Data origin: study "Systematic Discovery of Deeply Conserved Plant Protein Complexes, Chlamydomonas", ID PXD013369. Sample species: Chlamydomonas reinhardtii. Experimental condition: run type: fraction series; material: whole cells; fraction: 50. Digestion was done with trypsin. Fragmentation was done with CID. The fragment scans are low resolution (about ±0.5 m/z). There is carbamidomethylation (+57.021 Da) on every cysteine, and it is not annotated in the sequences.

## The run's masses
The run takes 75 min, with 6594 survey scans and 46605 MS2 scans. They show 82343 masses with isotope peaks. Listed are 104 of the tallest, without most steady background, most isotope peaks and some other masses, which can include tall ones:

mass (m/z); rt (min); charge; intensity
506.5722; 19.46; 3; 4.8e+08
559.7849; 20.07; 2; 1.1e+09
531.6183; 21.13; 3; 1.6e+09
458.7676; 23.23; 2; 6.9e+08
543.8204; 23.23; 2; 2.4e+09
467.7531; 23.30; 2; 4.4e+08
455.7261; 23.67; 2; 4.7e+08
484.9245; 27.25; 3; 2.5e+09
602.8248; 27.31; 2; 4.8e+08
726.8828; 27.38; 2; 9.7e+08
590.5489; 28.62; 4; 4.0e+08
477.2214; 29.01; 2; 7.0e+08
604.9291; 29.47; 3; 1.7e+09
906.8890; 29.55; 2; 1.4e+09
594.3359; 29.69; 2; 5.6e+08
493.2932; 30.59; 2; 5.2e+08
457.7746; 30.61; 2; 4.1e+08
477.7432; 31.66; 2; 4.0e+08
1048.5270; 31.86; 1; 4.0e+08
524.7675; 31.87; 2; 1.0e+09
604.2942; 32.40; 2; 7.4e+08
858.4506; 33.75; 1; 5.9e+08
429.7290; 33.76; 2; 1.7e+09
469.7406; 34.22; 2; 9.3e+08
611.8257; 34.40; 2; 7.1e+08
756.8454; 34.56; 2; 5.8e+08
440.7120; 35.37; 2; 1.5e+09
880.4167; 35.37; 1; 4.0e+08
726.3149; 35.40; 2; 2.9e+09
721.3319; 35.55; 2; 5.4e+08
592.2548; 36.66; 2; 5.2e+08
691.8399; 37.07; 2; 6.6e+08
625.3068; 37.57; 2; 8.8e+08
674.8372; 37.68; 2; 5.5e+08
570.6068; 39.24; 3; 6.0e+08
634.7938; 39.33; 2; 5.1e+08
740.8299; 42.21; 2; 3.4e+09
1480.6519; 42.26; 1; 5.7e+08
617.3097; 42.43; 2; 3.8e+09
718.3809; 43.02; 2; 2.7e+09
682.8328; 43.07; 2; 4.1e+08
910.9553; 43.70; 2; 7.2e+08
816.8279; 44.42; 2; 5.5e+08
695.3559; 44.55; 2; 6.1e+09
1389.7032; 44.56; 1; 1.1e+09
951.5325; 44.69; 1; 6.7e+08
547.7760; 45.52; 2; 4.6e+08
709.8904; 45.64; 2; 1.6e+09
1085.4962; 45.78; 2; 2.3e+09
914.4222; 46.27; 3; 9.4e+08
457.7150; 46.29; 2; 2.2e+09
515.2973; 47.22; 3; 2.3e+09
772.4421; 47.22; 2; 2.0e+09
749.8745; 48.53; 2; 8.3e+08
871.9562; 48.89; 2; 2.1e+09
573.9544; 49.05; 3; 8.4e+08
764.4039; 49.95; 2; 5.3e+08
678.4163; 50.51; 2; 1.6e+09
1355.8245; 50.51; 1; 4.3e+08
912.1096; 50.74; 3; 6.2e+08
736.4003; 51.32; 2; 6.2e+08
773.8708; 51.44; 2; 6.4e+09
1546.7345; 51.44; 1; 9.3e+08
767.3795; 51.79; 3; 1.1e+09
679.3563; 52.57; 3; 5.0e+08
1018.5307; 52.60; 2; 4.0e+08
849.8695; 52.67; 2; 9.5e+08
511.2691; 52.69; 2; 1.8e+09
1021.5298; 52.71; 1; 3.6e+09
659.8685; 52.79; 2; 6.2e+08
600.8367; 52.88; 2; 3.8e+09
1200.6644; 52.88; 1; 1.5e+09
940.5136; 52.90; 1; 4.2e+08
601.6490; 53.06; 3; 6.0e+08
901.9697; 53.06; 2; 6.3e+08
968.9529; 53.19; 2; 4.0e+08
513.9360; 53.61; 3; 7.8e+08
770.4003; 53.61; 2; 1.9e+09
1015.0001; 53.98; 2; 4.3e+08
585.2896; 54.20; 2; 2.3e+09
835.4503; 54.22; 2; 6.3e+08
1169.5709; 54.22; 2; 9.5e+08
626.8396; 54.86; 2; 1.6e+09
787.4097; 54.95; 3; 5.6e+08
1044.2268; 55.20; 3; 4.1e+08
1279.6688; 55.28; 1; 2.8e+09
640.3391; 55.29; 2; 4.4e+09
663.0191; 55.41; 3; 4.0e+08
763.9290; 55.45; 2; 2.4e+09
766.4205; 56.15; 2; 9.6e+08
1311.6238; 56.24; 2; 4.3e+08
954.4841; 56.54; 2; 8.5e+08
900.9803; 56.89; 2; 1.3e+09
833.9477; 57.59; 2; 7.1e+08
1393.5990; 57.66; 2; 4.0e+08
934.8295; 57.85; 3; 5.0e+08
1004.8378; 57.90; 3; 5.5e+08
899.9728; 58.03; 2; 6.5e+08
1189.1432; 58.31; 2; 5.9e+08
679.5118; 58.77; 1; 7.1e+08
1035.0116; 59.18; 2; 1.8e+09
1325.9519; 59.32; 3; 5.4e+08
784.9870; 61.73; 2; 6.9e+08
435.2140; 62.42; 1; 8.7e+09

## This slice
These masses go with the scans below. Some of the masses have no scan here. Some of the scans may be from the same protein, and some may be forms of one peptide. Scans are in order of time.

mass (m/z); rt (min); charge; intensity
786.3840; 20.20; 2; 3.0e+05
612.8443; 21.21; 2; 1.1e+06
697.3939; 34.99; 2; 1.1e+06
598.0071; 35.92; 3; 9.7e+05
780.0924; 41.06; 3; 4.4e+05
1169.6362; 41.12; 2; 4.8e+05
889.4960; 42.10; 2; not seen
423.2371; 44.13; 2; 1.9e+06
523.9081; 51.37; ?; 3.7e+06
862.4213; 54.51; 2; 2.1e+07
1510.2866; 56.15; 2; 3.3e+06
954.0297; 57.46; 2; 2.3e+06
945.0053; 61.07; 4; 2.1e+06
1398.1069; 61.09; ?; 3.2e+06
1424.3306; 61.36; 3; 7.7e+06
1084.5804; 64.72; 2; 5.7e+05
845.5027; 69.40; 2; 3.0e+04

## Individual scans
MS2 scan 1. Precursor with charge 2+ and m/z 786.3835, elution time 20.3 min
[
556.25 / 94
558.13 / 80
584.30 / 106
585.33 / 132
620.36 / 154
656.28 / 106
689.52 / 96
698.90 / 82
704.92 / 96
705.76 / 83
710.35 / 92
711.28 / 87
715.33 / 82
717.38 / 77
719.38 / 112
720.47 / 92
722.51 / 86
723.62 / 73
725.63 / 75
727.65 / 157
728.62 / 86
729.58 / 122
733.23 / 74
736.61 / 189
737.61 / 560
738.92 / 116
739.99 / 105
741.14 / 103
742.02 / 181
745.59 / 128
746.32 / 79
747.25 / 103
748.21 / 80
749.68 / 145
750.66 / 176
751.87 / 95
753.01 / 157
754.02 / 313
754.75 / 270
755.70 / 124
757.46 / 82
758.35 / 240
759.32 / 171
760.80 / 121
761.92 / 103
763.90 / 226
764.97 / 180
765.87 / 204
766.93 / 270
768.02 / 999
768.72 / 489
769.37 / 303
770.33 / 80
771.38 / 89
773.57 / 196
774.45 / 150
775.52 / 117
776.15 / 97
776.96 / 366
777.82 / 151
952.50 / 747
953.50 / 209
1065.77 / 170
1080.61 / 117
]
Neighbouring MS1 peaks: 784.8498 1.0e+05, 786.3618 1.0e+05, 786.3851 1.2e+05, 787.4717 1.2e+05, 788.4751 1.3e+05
Ions assigned: 585.33 (y7), 656.28 (y8), 727.65 (y9), 952.50 (y12), 1080.61 (y14), 620.36 (b7), 717.38 (b8), 746.32 (a9), 776.96 (precursor-H2O++), 728.62 (y9 isotope), 953.50 (y12 isotope)
Peptide: M[Oxidation]LGSSGAPGAAAGGGAAPR
Estimated confidence: 90%
Source protein: GYF domain-containing protein (CHLRE_09g396326v5, A0A2K3DEK7)

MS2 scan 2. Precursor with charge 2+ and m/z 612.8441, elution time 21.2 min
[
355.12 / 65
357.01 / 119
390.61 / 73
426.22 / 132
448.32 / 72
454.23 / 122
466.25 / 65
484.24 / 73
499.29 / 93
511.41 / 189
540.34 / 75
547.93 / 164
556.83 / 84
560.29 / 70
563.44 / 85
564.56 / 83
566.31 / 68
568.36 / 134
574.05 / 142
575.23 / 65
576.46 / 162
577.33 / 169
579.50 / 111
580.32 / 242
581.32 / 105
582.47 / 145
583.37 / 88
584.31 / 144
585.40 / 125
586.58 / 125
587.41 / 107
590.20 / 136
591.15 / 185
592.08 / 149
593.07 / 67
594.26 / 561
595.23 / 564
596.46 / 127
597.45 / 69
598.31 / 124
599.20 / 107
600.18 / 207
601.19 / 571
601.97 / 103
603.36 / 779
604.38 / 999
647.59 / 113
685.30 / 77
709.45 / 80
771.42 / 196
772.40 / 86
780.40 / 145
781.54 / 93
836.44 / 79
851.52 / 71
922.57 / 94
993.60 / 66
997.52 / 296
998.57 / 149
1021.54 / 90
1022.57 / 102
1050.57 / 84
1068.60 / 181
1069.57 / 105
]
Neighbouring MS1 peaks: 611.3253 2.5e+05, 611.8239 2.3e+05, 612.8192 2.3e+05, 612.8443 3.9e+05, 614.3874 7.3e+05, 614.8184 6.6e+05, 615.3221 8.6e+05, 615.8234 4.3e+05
Ions assigned: 771.42 (y9), 997.52 (y11), 1068.60 (y12), 454.23 (b4), 709.45 (b7), 780.40 (b8), 851.52 (b9), 922.57 (b10), 993.60 (b11), 1050.57 (b12), 426.22 (a4 or b9++), 499.29 (y11++ or y6-NH3), 603.36 (precursor-H2O++), 772.40 (y9 isotope), 781.54 (b8 isotope), 998.57 (y11 isotope), 1069.57 (y12 isotope)
Peptide: RAPEALAAAAAGR
Estimated confidence: 99%
Source protein: GYF domain-containing protein (CHLRE_09g396326v5, A0A2K3DEK7)

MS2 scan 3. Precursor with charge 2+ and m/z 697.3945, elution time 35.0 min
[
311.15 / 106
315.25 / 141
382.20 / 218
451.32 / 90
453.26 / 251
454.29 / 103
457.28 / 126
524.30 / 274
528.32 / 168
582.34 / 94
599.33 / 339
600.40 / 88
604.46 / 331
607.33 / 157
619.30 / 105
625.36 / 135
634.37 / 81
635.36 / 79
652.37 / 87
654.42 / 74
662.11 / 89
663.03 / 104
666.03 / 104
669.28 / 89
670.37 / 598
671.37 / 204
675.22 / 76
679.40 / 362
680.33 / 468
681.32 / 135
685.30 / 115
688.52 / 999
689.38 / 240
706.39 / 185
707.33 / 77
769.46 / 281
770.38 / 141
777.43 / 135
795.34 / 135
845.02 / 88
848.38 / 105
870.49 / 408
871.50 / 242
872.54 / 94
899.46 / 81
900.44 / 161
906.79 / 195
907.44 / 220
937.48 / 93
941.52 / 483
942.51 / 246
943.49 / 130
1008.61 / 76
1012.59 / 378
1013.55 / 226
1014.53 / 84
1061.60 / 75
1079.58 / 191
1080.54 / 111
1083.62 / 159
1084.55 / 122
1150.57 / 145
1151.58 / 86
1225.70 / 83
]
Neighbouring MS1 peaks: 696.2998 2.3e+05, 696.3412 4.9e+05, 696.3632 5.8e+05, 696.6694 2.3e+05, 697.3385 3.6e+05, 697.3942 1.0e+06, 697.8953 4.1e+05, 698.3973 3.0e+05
Ions assigned: 315.25 (y3), 457.28 (y5), 528.32 (y6), 599.33 (y7), 670.37 (y8), 769.46 (y9), 870.49 (y10), 941.52 (y11), 1012.59 (y12), 1083.62 (y13), 1225.70 (y15), 311.15 (b4), 382.20 (b5), 453.26 (b6), 524.30 (b7), 625.36 (b8), 795.34 (b10), 937.48 (b12), 1008.61 (b13), 1079.58 (b14), 1150.57 (b15), 582.34 (y7-NH3), 604.46 (y15-H2O++), 607.33 (b8-H2O), 706.39 (b9-H2O), 777.43 (b10-H2O), 848.38 (b11-H2O), 1061.60 (b14-H2O), 688.52 (precursor-H2O++), 454.29 (b6 isotope), 600.40 (y7 isotope), 671.37 (y8 isotope), 770.38 (y9 isotope), 871.50 (y10 isotope), 942.51 (y11 isotope), 1013.55 (y12 isotope), 1080.54 (b14 isotope), 1084.55 (y13 isotope), 1151.58 (b15 isotope)
Peptide: PAAAAAATVAAAAAAPK
Estimated confidence: 99%
Source protein: NAD(P)-binding domain-containing protein (CHLRE_06g269050v5, A0A2K3DN68)

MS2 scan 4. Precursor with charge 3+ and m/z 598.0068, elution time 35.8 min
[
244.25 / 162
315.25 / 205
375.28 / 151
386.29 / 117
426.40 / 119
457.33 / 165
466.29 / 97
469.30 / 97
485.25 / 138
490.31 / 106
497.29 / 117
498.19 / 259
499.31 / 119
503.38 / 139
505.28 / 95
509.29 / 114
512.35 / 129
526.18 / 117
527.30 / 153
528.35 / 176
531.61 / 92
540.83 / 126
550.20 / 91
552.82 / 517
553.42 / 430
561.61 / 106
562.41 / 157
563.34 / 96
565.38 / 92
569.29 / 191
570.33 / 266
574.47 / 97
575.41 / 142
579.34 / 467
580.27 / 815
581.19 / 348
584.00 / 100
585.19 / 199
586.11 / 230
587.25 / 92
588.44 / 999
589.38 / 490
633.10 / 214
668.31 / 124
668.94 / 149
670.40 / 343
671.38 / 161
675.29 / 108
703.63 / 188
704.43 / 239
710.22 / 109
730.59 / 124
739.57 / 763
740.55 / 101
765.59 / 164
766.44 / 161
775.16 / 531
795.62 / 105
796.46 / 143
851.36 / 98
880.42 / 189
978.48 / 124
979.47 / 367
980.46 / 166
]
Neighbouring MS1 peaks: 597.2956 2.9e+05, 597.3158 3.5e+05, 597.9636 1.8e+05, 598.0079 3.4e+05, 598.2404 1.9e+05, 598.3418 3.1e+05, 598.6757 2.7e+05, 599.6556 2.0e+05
Compared with scan 3, this peptide measures about 398.22 Da heavier. Recurring here: scan 3's y3, y5, y6 and y8. Shifted by that mass: scan 3's b6 to 851.36 (b11 here).
Ions assigned: 244.25 (y2), 315.25 (y3), 386.29 (y4), 457.33 (y5), 528.35 (y6), 670.40 (y8), 851.36 (b11), 426.40 (b11++), 512.35 (b13++), 633.10 (b16++), 668.31 (b17++), 739.57 (b19++), 775.16 (b20++), 552.82 (b14-H2O++), 588.44 (b15-H2O++), 671.38 (y8 isotope)
Peptide: AGAAKPAAAAAATVAAAAAAPK
Estimated confidence: 90%
Source protein: NAD(P)-binding domain-containing protein (CHLRE_06g269050v5, A0A2K3DN68)

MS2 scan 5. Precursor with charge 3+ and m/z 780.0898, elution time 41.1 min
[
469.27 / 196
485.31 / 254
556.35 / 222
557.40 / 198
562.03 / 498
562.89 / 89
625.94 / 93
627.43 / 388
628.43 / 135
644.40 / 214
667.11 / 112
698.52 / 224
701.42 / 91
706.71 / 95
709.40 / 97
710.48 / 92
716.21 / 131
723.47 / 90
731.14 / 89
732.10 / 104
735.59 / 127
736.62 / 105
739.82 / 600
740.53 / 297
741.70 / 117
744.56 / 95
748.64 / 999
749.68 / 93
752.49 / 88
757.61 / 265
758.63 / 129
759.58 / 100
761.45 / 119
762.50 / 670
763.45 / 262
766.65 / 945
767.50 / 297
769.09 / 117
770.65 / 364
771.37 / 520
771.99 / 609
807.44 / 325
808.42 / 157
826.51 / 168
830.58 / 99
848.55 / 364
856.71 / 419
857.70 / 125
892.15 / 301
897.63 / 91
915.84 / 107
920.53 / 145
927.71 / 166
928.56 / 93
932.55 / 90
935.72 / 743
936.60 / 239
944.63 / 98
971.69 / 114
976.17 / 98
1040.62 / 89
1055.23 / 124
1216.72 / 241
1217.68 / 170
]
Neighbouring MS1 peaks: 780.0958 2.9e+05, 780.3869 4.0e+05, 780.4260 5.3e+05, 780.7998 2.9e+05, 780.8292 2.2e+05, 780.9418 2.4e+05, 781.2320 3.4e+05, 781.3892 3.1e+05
Ions assigned: 485.31 (y5), 556.35 (y6), 627.43 (y7), 698.52 (y8), 826.51 (y9), 897.63 (y10), 562.03 (y12++), 625.94 (y13++), 766.65 (y16++), 830.58 (y17++), 935.72 (y19++), 1055.23 (y22++), 469.27 (b6), 807.44 (b9), 1216.72 (b13), 856.71 (b18++), 892.15 (b19++), 927.71 (b20++), 976.17 (b21++), 628.43 (y7 isotope), 808.42 (b9 isotope), 1217.68 (b13 isotope)
Peptide: SAAPAAPLQPLAQPQAQAAAPAAAR
Estimated confidence: 99%
Source protein: GYF domain-containing protein (CHLRE_09g396326v5, A0A2K3DEK7)

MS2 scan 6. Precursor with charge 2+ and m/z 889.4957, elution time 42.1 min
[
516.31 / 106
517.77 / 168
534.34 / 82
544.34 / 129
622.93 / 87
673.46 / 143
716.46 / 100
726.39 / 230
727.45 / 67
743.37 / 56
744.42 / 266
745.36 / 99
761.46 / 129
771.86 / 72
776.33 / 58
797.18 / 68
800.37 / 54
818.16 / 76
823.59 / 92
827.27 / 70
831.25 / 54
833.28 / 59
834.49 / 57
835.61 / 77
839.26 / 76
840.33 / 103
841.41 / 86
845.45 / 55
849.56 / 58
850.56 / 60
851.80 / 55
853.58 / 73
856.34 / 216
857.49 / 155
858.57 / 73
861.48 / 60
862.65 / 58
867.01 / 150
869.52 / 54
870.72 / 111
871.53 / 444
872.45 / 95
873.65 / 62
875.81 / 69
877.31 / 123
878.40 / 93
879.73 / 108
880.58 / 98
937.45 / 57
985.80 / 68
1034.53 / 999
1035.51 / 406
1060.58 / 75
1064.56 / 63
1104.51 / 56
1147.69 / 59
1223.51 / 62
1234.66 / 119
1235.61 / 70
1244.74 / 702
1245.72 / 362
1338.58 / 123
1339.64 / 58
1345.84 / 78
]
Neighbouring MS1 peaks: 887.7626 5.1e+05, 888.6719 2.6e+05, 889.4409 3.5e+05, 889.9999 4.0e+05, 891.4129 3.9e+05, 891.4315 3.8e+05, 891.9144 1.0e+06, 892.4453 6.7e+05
Ions assigned: 544.34 (y6), 743.37 (y8), 937.45 (y10), 1034.53 (y11), 517.77 (y11++), 1147.69 (y12), 1244.74 (y13), 622.93 (y13++), 1345.84 (y14), 673.46 (y14++), 534.34 (b5), 744.42 (b7), 841.41 (b8), 1234.66 (b12), 516.31 (b5-H2O), 716.46 (a7), 726.39 (b7-H2O or y8-NH3), 840.33 (y9 or y17++), 745.36 (b7 isotope), 1235.61 (b12 isotope), 1245.72 (y13 isotope)
Peptide: VLGYTPLPPPAQPGTAAK
Estimated confidence: 90%
Source protein: GYF domain-containing protein (CHLRE_09g396326v5, A0A2K3DEK7)

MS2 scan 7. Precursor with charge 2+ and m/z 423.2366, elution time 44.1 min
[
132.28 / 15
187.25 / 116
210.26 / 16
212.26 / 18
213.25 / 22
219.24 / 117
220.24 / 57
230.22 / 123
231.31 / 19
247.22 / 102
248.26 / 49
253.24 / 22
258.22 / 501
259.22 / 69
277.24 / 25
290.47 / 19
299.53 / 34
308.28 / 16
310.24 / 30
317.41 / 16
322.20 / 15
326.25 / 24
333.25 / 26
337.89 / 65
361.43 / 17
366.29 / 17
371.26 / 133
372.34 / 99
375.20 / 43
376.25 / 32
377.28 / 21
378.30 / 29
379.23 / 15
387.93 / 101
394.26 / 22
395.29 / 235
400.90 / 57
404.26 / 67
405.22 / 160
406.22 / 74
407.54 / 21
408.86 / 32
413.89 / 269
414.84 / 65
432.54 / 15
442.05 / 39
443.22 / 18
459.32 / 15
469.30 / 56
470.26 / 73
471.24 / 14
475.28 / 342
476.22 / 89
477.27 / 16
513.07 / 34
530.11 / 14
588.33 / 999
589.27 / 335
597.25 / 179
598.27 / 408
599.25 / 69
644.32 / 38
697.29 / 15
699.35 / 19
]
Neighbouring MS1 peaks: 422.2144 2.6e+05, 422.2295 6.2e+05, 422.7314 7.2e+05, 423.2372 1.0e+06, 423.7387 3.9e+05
Ions assigned: 333.25 (y2), 404.26 (y3), 475.28 (y4), 588.33 (y5), 387.93 (y6++), 258.22 (b2), 371.26 (b3), 230.22 (a2), 476.22 (y4 isotope), 589.27 (y5 isotope)
Peptide: AWIAAWK
Estimated confidence: 99%
Source protein: NAD(P)-binding domain-containing protein (CHLRE_06g269050v5, A0A2K3DN68)

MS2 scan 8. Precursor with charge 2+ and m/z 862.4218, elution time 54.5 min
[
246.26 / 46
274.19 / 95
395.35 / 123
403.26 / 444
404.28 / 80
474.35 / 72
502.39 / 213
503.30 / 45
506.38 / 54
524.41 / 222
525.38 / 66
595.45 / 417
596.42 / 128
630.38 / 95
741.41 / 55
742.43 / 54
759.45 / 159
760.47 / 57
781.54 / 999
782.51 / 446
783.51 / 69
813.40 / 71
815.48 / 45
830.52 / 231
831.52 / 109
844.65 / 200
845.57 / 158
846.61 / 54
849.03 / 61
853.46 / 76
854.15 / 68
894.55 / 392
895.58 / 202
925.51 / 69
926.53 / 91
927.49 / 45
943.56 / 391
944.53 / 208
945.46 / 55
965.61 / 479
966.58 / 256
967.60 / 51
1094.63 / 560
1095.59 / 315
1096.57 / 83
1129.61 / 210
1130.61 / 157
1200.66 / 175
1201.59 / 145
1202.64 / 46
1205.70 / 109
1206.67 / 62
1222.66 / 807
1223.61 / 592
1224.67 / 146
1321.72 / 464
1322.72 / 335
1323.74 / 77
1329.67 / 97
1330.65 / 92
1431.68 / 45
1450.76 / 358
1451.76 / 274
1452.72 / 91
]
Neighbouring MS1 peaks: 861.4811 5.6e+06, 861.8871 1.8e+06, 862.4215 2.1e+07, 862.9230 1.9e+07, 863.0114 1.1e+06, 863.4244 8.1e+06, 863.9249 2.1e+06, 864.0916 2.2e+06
Ions assigned: 395.35 (y3), 524.41 (y4), 595.45 (y5), 781.54 (y6), 894.55 (y7), 965.61 (y8), 1094.63 (y9), 1222.66 (y10), 1321.72 (y11), 1450.76 (y12), 274.19 (b2), 403.26 (b3), 502.39 (b4), 630.38 (b5), 759.45 (b6), 830.52 (b7), 943.56 (b8), 1129.61 (b9), 1200.66 (b10), 1329.67 (b11), 506.38 (y4-H2O), 1205.70 (y10-NH3), 741.41 (b6-H2O), 813.40 (b7-NH3), 925.51 (b8-H2O), 926.53 (b8-NH3), 246.26 (a2), 474.35 (a4), 853.46 (precursor-H2O++), 404.28 (b3 isotope), 503.30 (b4 isotope), 525.38 (y4 isotope), 596.42 (y5 isotope), 760.47 (b6 isotope), 782.51 (y6 isotope), 831.52 (b7 isotope), 895.58 (y7 isotope), 927.49 (b8-NH3 isotope), 944.53 (b8 isotope), 966.58 (y8 isotope), 1095.59 (y9 isotope), 1130.61 (b9 isotope), 1201.59 (b10 isotope), 1206.67 (y10-NH3 isotope), 1223.61 (y10 isotope), 1322.72 (y11 isotope), 1330.65 (b11 isotope), 1451.76 (y12 isotope)
Peptide: CLEVQEAIWAETFK
Estimated confidence: 99%
Source protein: Fructose-bisphosphate aldolase 1, chloroplastic (ALDCHL, Q42690)

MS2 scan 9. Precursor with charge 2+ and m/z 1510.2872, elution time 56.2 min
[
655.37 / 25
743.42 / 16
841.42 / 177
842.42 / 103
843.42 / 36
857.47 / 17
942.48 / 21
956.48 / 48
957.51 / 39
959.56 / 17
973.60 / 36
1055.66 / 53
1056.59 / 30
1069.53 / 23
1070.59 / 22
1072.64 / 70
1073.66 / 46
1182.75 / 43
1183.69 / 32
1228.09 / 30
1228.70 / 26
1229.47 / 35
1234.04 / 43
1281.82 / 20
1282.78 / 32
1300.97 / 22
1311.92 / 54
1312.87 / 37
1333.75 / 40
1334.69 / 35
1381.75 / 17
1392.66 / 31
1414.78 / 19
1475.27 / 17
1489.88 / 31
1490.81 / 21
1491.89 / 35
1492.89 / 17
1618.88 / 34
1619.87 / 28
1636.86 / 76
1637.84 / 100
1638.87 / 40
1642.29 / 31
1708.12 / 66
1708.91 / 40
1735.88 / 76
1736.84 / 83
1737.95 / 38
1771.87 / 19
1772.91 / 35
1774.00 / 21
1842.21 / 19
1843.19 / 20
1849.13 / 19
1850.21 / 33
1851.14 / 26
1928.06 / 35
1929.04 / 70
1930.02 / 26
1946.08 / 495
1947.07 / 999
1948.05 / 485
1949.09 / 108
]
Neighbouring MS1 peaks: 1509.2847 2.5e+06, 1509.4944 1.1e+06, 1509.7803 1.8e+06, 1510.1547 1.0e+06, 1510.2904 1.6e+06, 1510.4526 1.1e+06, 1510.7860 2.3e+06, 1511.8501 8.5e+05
Ions assigned: 655.37 (y5), 841.42 (y7), 1069.53 (y9), 1182.75 (y10), 1636.86 (y14), 1735.88 (y15), 1946.08 (y17), 973.60 (b10), 1072.64 (b11), 1282.78 (b13), 1381.75 (b14), 1618.88 (y14-H2O), 1928.06 (y17-H2O), 1929.04 (y17-NH3), 1055.66 (b11-NH3), 1056.59 (b11-NH3 isotope), 1073.66 (b11 isotope), 1183.69 (y10 isotope), 1736.84 (y15 isotope), 1930.02 (y17-NH3 isotope)
Peptide: YAAIAQNAGLVPIVEPEVLLDGEHDIDR via the M+2 peak
Estimated confidence: 90%
Source protein: Fructose-bisphosphate aldolase 1, chloroplastic (ALDCHL, Q42690)

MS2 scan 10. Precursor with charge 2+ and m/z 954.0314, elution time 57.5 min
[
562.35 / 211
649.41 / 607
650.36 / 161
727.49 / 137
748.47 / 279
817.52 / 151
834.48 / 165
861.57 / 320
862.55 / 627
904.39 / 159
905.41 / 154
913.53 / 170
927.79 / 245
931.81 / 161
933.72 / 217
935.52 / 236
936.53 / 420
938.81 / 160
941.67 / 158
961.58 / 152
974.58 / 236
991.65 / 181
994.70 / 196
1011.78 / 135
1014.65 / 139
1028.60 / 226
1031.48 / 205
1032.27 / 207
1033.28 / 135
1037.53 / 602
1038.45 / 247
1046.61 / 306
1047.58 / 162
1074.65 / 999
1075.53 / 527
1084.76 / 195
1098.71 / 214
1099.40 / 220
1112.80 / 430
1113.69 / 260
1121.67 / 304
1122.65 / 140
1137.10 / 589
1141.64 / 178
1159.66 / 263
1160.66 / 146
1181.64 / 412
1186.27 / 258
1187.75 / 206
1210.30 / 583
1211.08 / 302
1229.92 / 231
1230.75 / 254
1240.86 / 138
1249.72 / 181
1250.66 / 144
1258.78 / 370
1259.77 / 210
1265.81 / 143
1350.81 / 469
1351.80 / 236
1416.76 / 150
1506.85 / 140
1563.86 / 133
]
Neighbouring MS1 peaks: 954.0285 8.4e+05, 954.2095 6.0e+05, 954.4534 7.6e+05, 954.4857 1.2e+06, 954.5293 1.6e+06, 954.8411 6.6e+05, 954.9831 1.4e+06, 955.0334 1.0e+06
Ions assigned: 562.35 (y6), 649.41 (y7), 748.47 (y8), 861.57 (y9), 974.58 (y10), 1121.67 (y11), 1249.72 (y12), 1350.81 (y13), 1506.85 (y15), 1046.61 (b10), 1159.66 (b11), 1258.78 (b12), 1028.60 (b10-H2O), 1141.64 (b11-H2O), 1230.75 (a12), 650.36 (y7 isotope), 1047.58 (b10 isotope), 1122.65 (y11 isotope), 1160.66 (b11 isotope), 1250.66 (y12 isotope), 1259.77 (b12 isotope), 1351.80 (y13 isotope)
Peptide: ASELGVTQFLLVSSLGTGK
Estimated confidence: 99%
Source protein: NAD(P)-binding domain-containing protein (CHLRE_06g269050v5, A0A2K3DN68)

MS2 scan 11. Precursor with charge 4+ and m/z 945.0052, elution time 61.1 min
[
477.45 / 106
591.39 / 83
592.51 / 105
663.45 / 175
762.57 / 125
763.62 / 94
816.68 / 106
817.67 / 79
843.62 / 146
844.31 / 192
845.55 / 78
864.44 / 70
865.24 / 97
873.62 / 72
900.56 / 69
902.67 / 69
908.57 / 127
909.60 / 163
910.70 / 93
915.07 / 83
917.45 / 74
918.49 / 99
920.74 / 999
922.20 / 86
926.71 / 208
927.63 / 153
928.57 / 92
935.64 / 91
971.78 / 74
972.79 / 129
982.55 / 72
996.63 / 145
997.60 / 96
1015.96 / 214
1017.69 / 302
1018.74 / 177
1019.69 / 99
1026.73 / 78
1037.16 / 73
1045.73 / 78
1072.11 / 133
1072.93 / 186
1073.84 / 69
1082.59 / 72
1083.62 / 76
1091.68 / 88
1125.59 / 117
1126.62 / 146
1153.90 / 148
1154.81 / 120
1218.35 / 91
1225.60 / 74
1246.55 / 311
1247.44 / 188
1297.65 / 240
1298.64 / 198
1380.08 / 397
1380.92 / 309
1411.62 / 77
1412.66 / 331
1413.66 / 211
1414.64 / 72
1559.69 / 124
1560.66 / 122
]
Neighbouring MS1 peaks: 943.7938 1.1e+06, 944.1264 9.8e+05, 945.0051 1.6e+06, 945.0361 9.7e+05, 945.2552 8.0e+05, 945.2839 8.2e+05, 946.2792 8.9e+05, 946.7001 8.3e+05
Ions assigned: 591.39 (y6), 1082.59 (y10), 592.51 (y11++), 1015.96 (y19++), 1072.11 (y20++), 1153.90 (y21++), 1246.55 (y23++), 1380.08 (y26++), 1017.69 (b9), 873.62 (b16++), 917.45 (b17++), 1018.74 (b9 isotope)
Peptide: AYRELLVTAPGLGQYISGAILFEETLYQSTASGKK via the M+2 peak
Estimated confidence: 75%
Not ruled out: AYRELLVTAPGLGQYISGAILFEETLYQ[Deamidated]STASGKK via the M+1 peak (10%)
The 1 Da shift has two readings: isotope or deamidation.
Source protein: Fructose-bisphosphate aldolase 1, chloroplastic (ALDCHL, Q42690)

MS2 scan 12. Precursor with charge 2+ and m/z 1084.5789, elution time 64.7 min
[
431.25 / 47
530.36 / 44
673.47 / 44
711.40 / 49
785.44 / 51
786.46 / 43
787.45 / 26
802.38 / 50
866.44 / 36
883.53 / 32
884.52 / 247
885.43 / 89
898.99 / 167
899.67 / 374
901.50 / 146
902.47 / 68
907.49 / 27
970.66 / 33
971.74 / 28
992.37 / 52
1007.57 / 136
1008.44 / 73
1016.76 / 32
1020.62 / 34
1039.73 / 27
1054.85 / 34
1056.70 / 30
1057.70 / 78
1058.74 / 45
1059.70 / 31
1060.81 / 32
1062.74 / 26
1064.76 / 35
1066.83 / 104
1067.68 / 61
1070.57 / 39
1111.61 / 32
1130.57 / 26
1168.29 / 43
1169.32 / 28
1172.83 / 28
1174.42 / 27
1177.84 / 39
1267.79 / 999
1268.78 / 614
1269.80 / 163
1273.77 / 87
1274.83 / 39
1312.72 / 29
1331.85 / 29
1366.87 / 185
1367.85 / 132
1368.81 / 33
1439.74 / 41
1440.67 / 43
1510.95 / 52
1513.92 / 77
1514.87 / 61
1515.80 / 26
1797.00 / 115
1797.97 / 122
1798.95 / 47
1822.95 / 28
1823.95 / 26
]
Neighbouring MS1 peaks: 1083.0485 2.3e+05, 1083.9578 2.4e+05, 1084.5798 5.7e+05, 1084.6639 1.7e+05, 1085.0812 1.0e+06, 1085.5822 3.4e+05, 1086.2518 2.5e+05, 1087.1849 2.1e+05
Ions assigned: 673.47 (y7), 899.67 (y9), 970.66 (y10), 1057.70 (y11), 1267.79 (y13), 1366.87 (y14), 1513.92 (y15), 1797.00 (y17), 898.99 (y17++), 802.38 (b7), 901.50 (b8), 1111.61 (b10), 1822.95 (b17), 1039.73 (y11-H2O), 785.44 (b7-NH3), 883.53 (b8-H2O), 884.52 (b8-NH3), 885.43 (b8-NH3 isotope), 902.47 (b8 isotope), 1058.74 (y11 isotope), 1268.78 (y13 isotope), 1367.85 (y14 isotope), 1514.87 (y15 isotope), 1797.97 (y17 isotope), 1823.95 (b17 isotope)
Peptide: NAGEPWFVPISALLDVIGGGR
Estimated confidence: 99%
Source protein: GYF domain-containing protein (CHLRE_09g396326v5, A0A2K3DEK7)

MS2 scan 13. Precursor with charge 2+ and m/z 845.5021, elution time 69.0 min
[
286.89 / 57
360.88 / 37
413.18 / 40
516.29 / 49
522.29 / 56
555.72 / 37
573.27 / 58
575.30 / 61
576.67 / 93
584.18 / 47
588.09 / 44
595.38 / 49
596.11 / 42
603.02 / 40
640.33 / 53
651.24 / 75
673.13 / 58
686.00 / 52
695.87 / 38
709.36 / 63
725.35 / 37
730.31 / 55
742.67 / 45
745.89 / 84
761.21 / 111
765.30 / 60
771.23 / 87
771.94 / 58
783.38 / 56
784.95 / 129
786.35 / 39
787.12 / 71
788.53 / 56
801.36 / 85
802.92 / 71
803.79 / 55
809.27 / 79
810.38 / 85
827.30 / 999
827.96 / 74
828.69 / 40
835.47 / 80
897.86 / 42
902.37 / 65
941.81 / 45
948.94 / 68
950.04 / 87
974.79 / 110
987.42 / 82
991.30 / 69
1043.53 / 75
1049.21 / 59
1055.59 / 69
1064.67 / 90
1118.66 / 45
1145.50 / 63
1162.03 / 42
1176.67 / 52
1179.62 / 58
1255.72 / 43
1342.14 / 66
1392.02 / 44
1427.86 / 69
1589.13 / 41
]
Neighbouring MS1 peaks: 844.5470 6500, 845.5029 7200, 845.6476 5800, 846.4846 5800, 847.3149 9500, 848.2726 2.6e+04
Ions assigned: no ion series assigned
Peptide: not identified

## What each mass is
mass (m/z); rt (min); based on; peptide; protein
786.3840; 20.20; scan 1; M[Oxidation]LGSSGAPGAAAGGGAAPR; GYF domain-containing protein (A0A2K3DEK7)
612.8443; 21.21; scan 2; RAPEALAAAAAGR; GYF domain-containing protein (A0A2K3DEK7)
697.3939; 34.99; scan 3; PAAAAAATVAAAAAAPK; NAD(P)-binding domain-containing protein (A0A2K3DN68)
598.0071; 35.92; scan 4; AGAAKPAAAAAATVAAAAAAPK; NAD(P)-binding domain-containing protein (A0A2K3DN68)
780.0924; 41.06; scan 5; SAAPAAPLQPLAQPQAQAAAPAAAR; GYF domain-containing protein (A0A2K3DEK7)
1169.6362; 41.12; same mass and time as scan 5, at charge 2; SAAPAAPLQPLAQPQAQAAAPAAAR; GYF domain-containing protein (A0A2K3DEK7)
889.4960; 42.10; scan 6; VLGYTPLPPPAQPGTAAK; GYF domain-containing protein (A0A2K3DEK7)
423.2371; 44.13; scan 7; AWIAAWK; NAD(P)-binding domain-containing protein (A0A2K3DN68)
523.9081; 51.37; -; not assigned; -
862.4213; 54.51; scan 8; CLEVQEAIWAETFK; ALDCHL
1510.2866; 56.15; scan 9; YAAIAQNAGLVPIVEPEVLLDGEHDIDR via the M+2 peak; ALDCHL
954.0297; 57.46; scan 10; ASELGVTQFLLVSSLGTGK; NAD(P)-binding domain-containing protein (A0A2K3DN68)
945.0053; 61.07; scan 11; AYRELLVTAPGLGQYISGAILFEETLYQSTASGKK via the M+2 peak (uncertain); ALDCHL
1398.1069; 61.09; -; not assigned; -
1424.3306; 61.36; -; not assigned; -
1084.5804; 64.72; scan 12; NAGEPWFVPISALLDVIGGGR; GYF domain-containing protein (A0A2K3DEK7)
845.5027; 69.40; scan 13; not assigned; -

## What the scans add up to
- Scans 1, 2, 5, 6 and 12: 5 peptides of GYF domain-containing protein (CHLRE_09g396326v5, A0A2K3DEK7). These scans cover residues 380-404, 490-507, 617-650 and 976-994 of its 1173 residues.
- Scans 3, 4, 7 and 10: 4 peptides of NAD(P)-binding domain-containing protein (CHLRE_06g269050v5, A0A2K3DN68). These scans cover residues 207-225, 814-820 and 825-846 of its 898 residues.
- Scans 8, 9 and 11: 3 peptides of Fructose-bisphosphate aldolase 1, chloroplastic (ALDCHL, Q42690). These scans cover residues 76-110 and 190-231 of its 377 residues.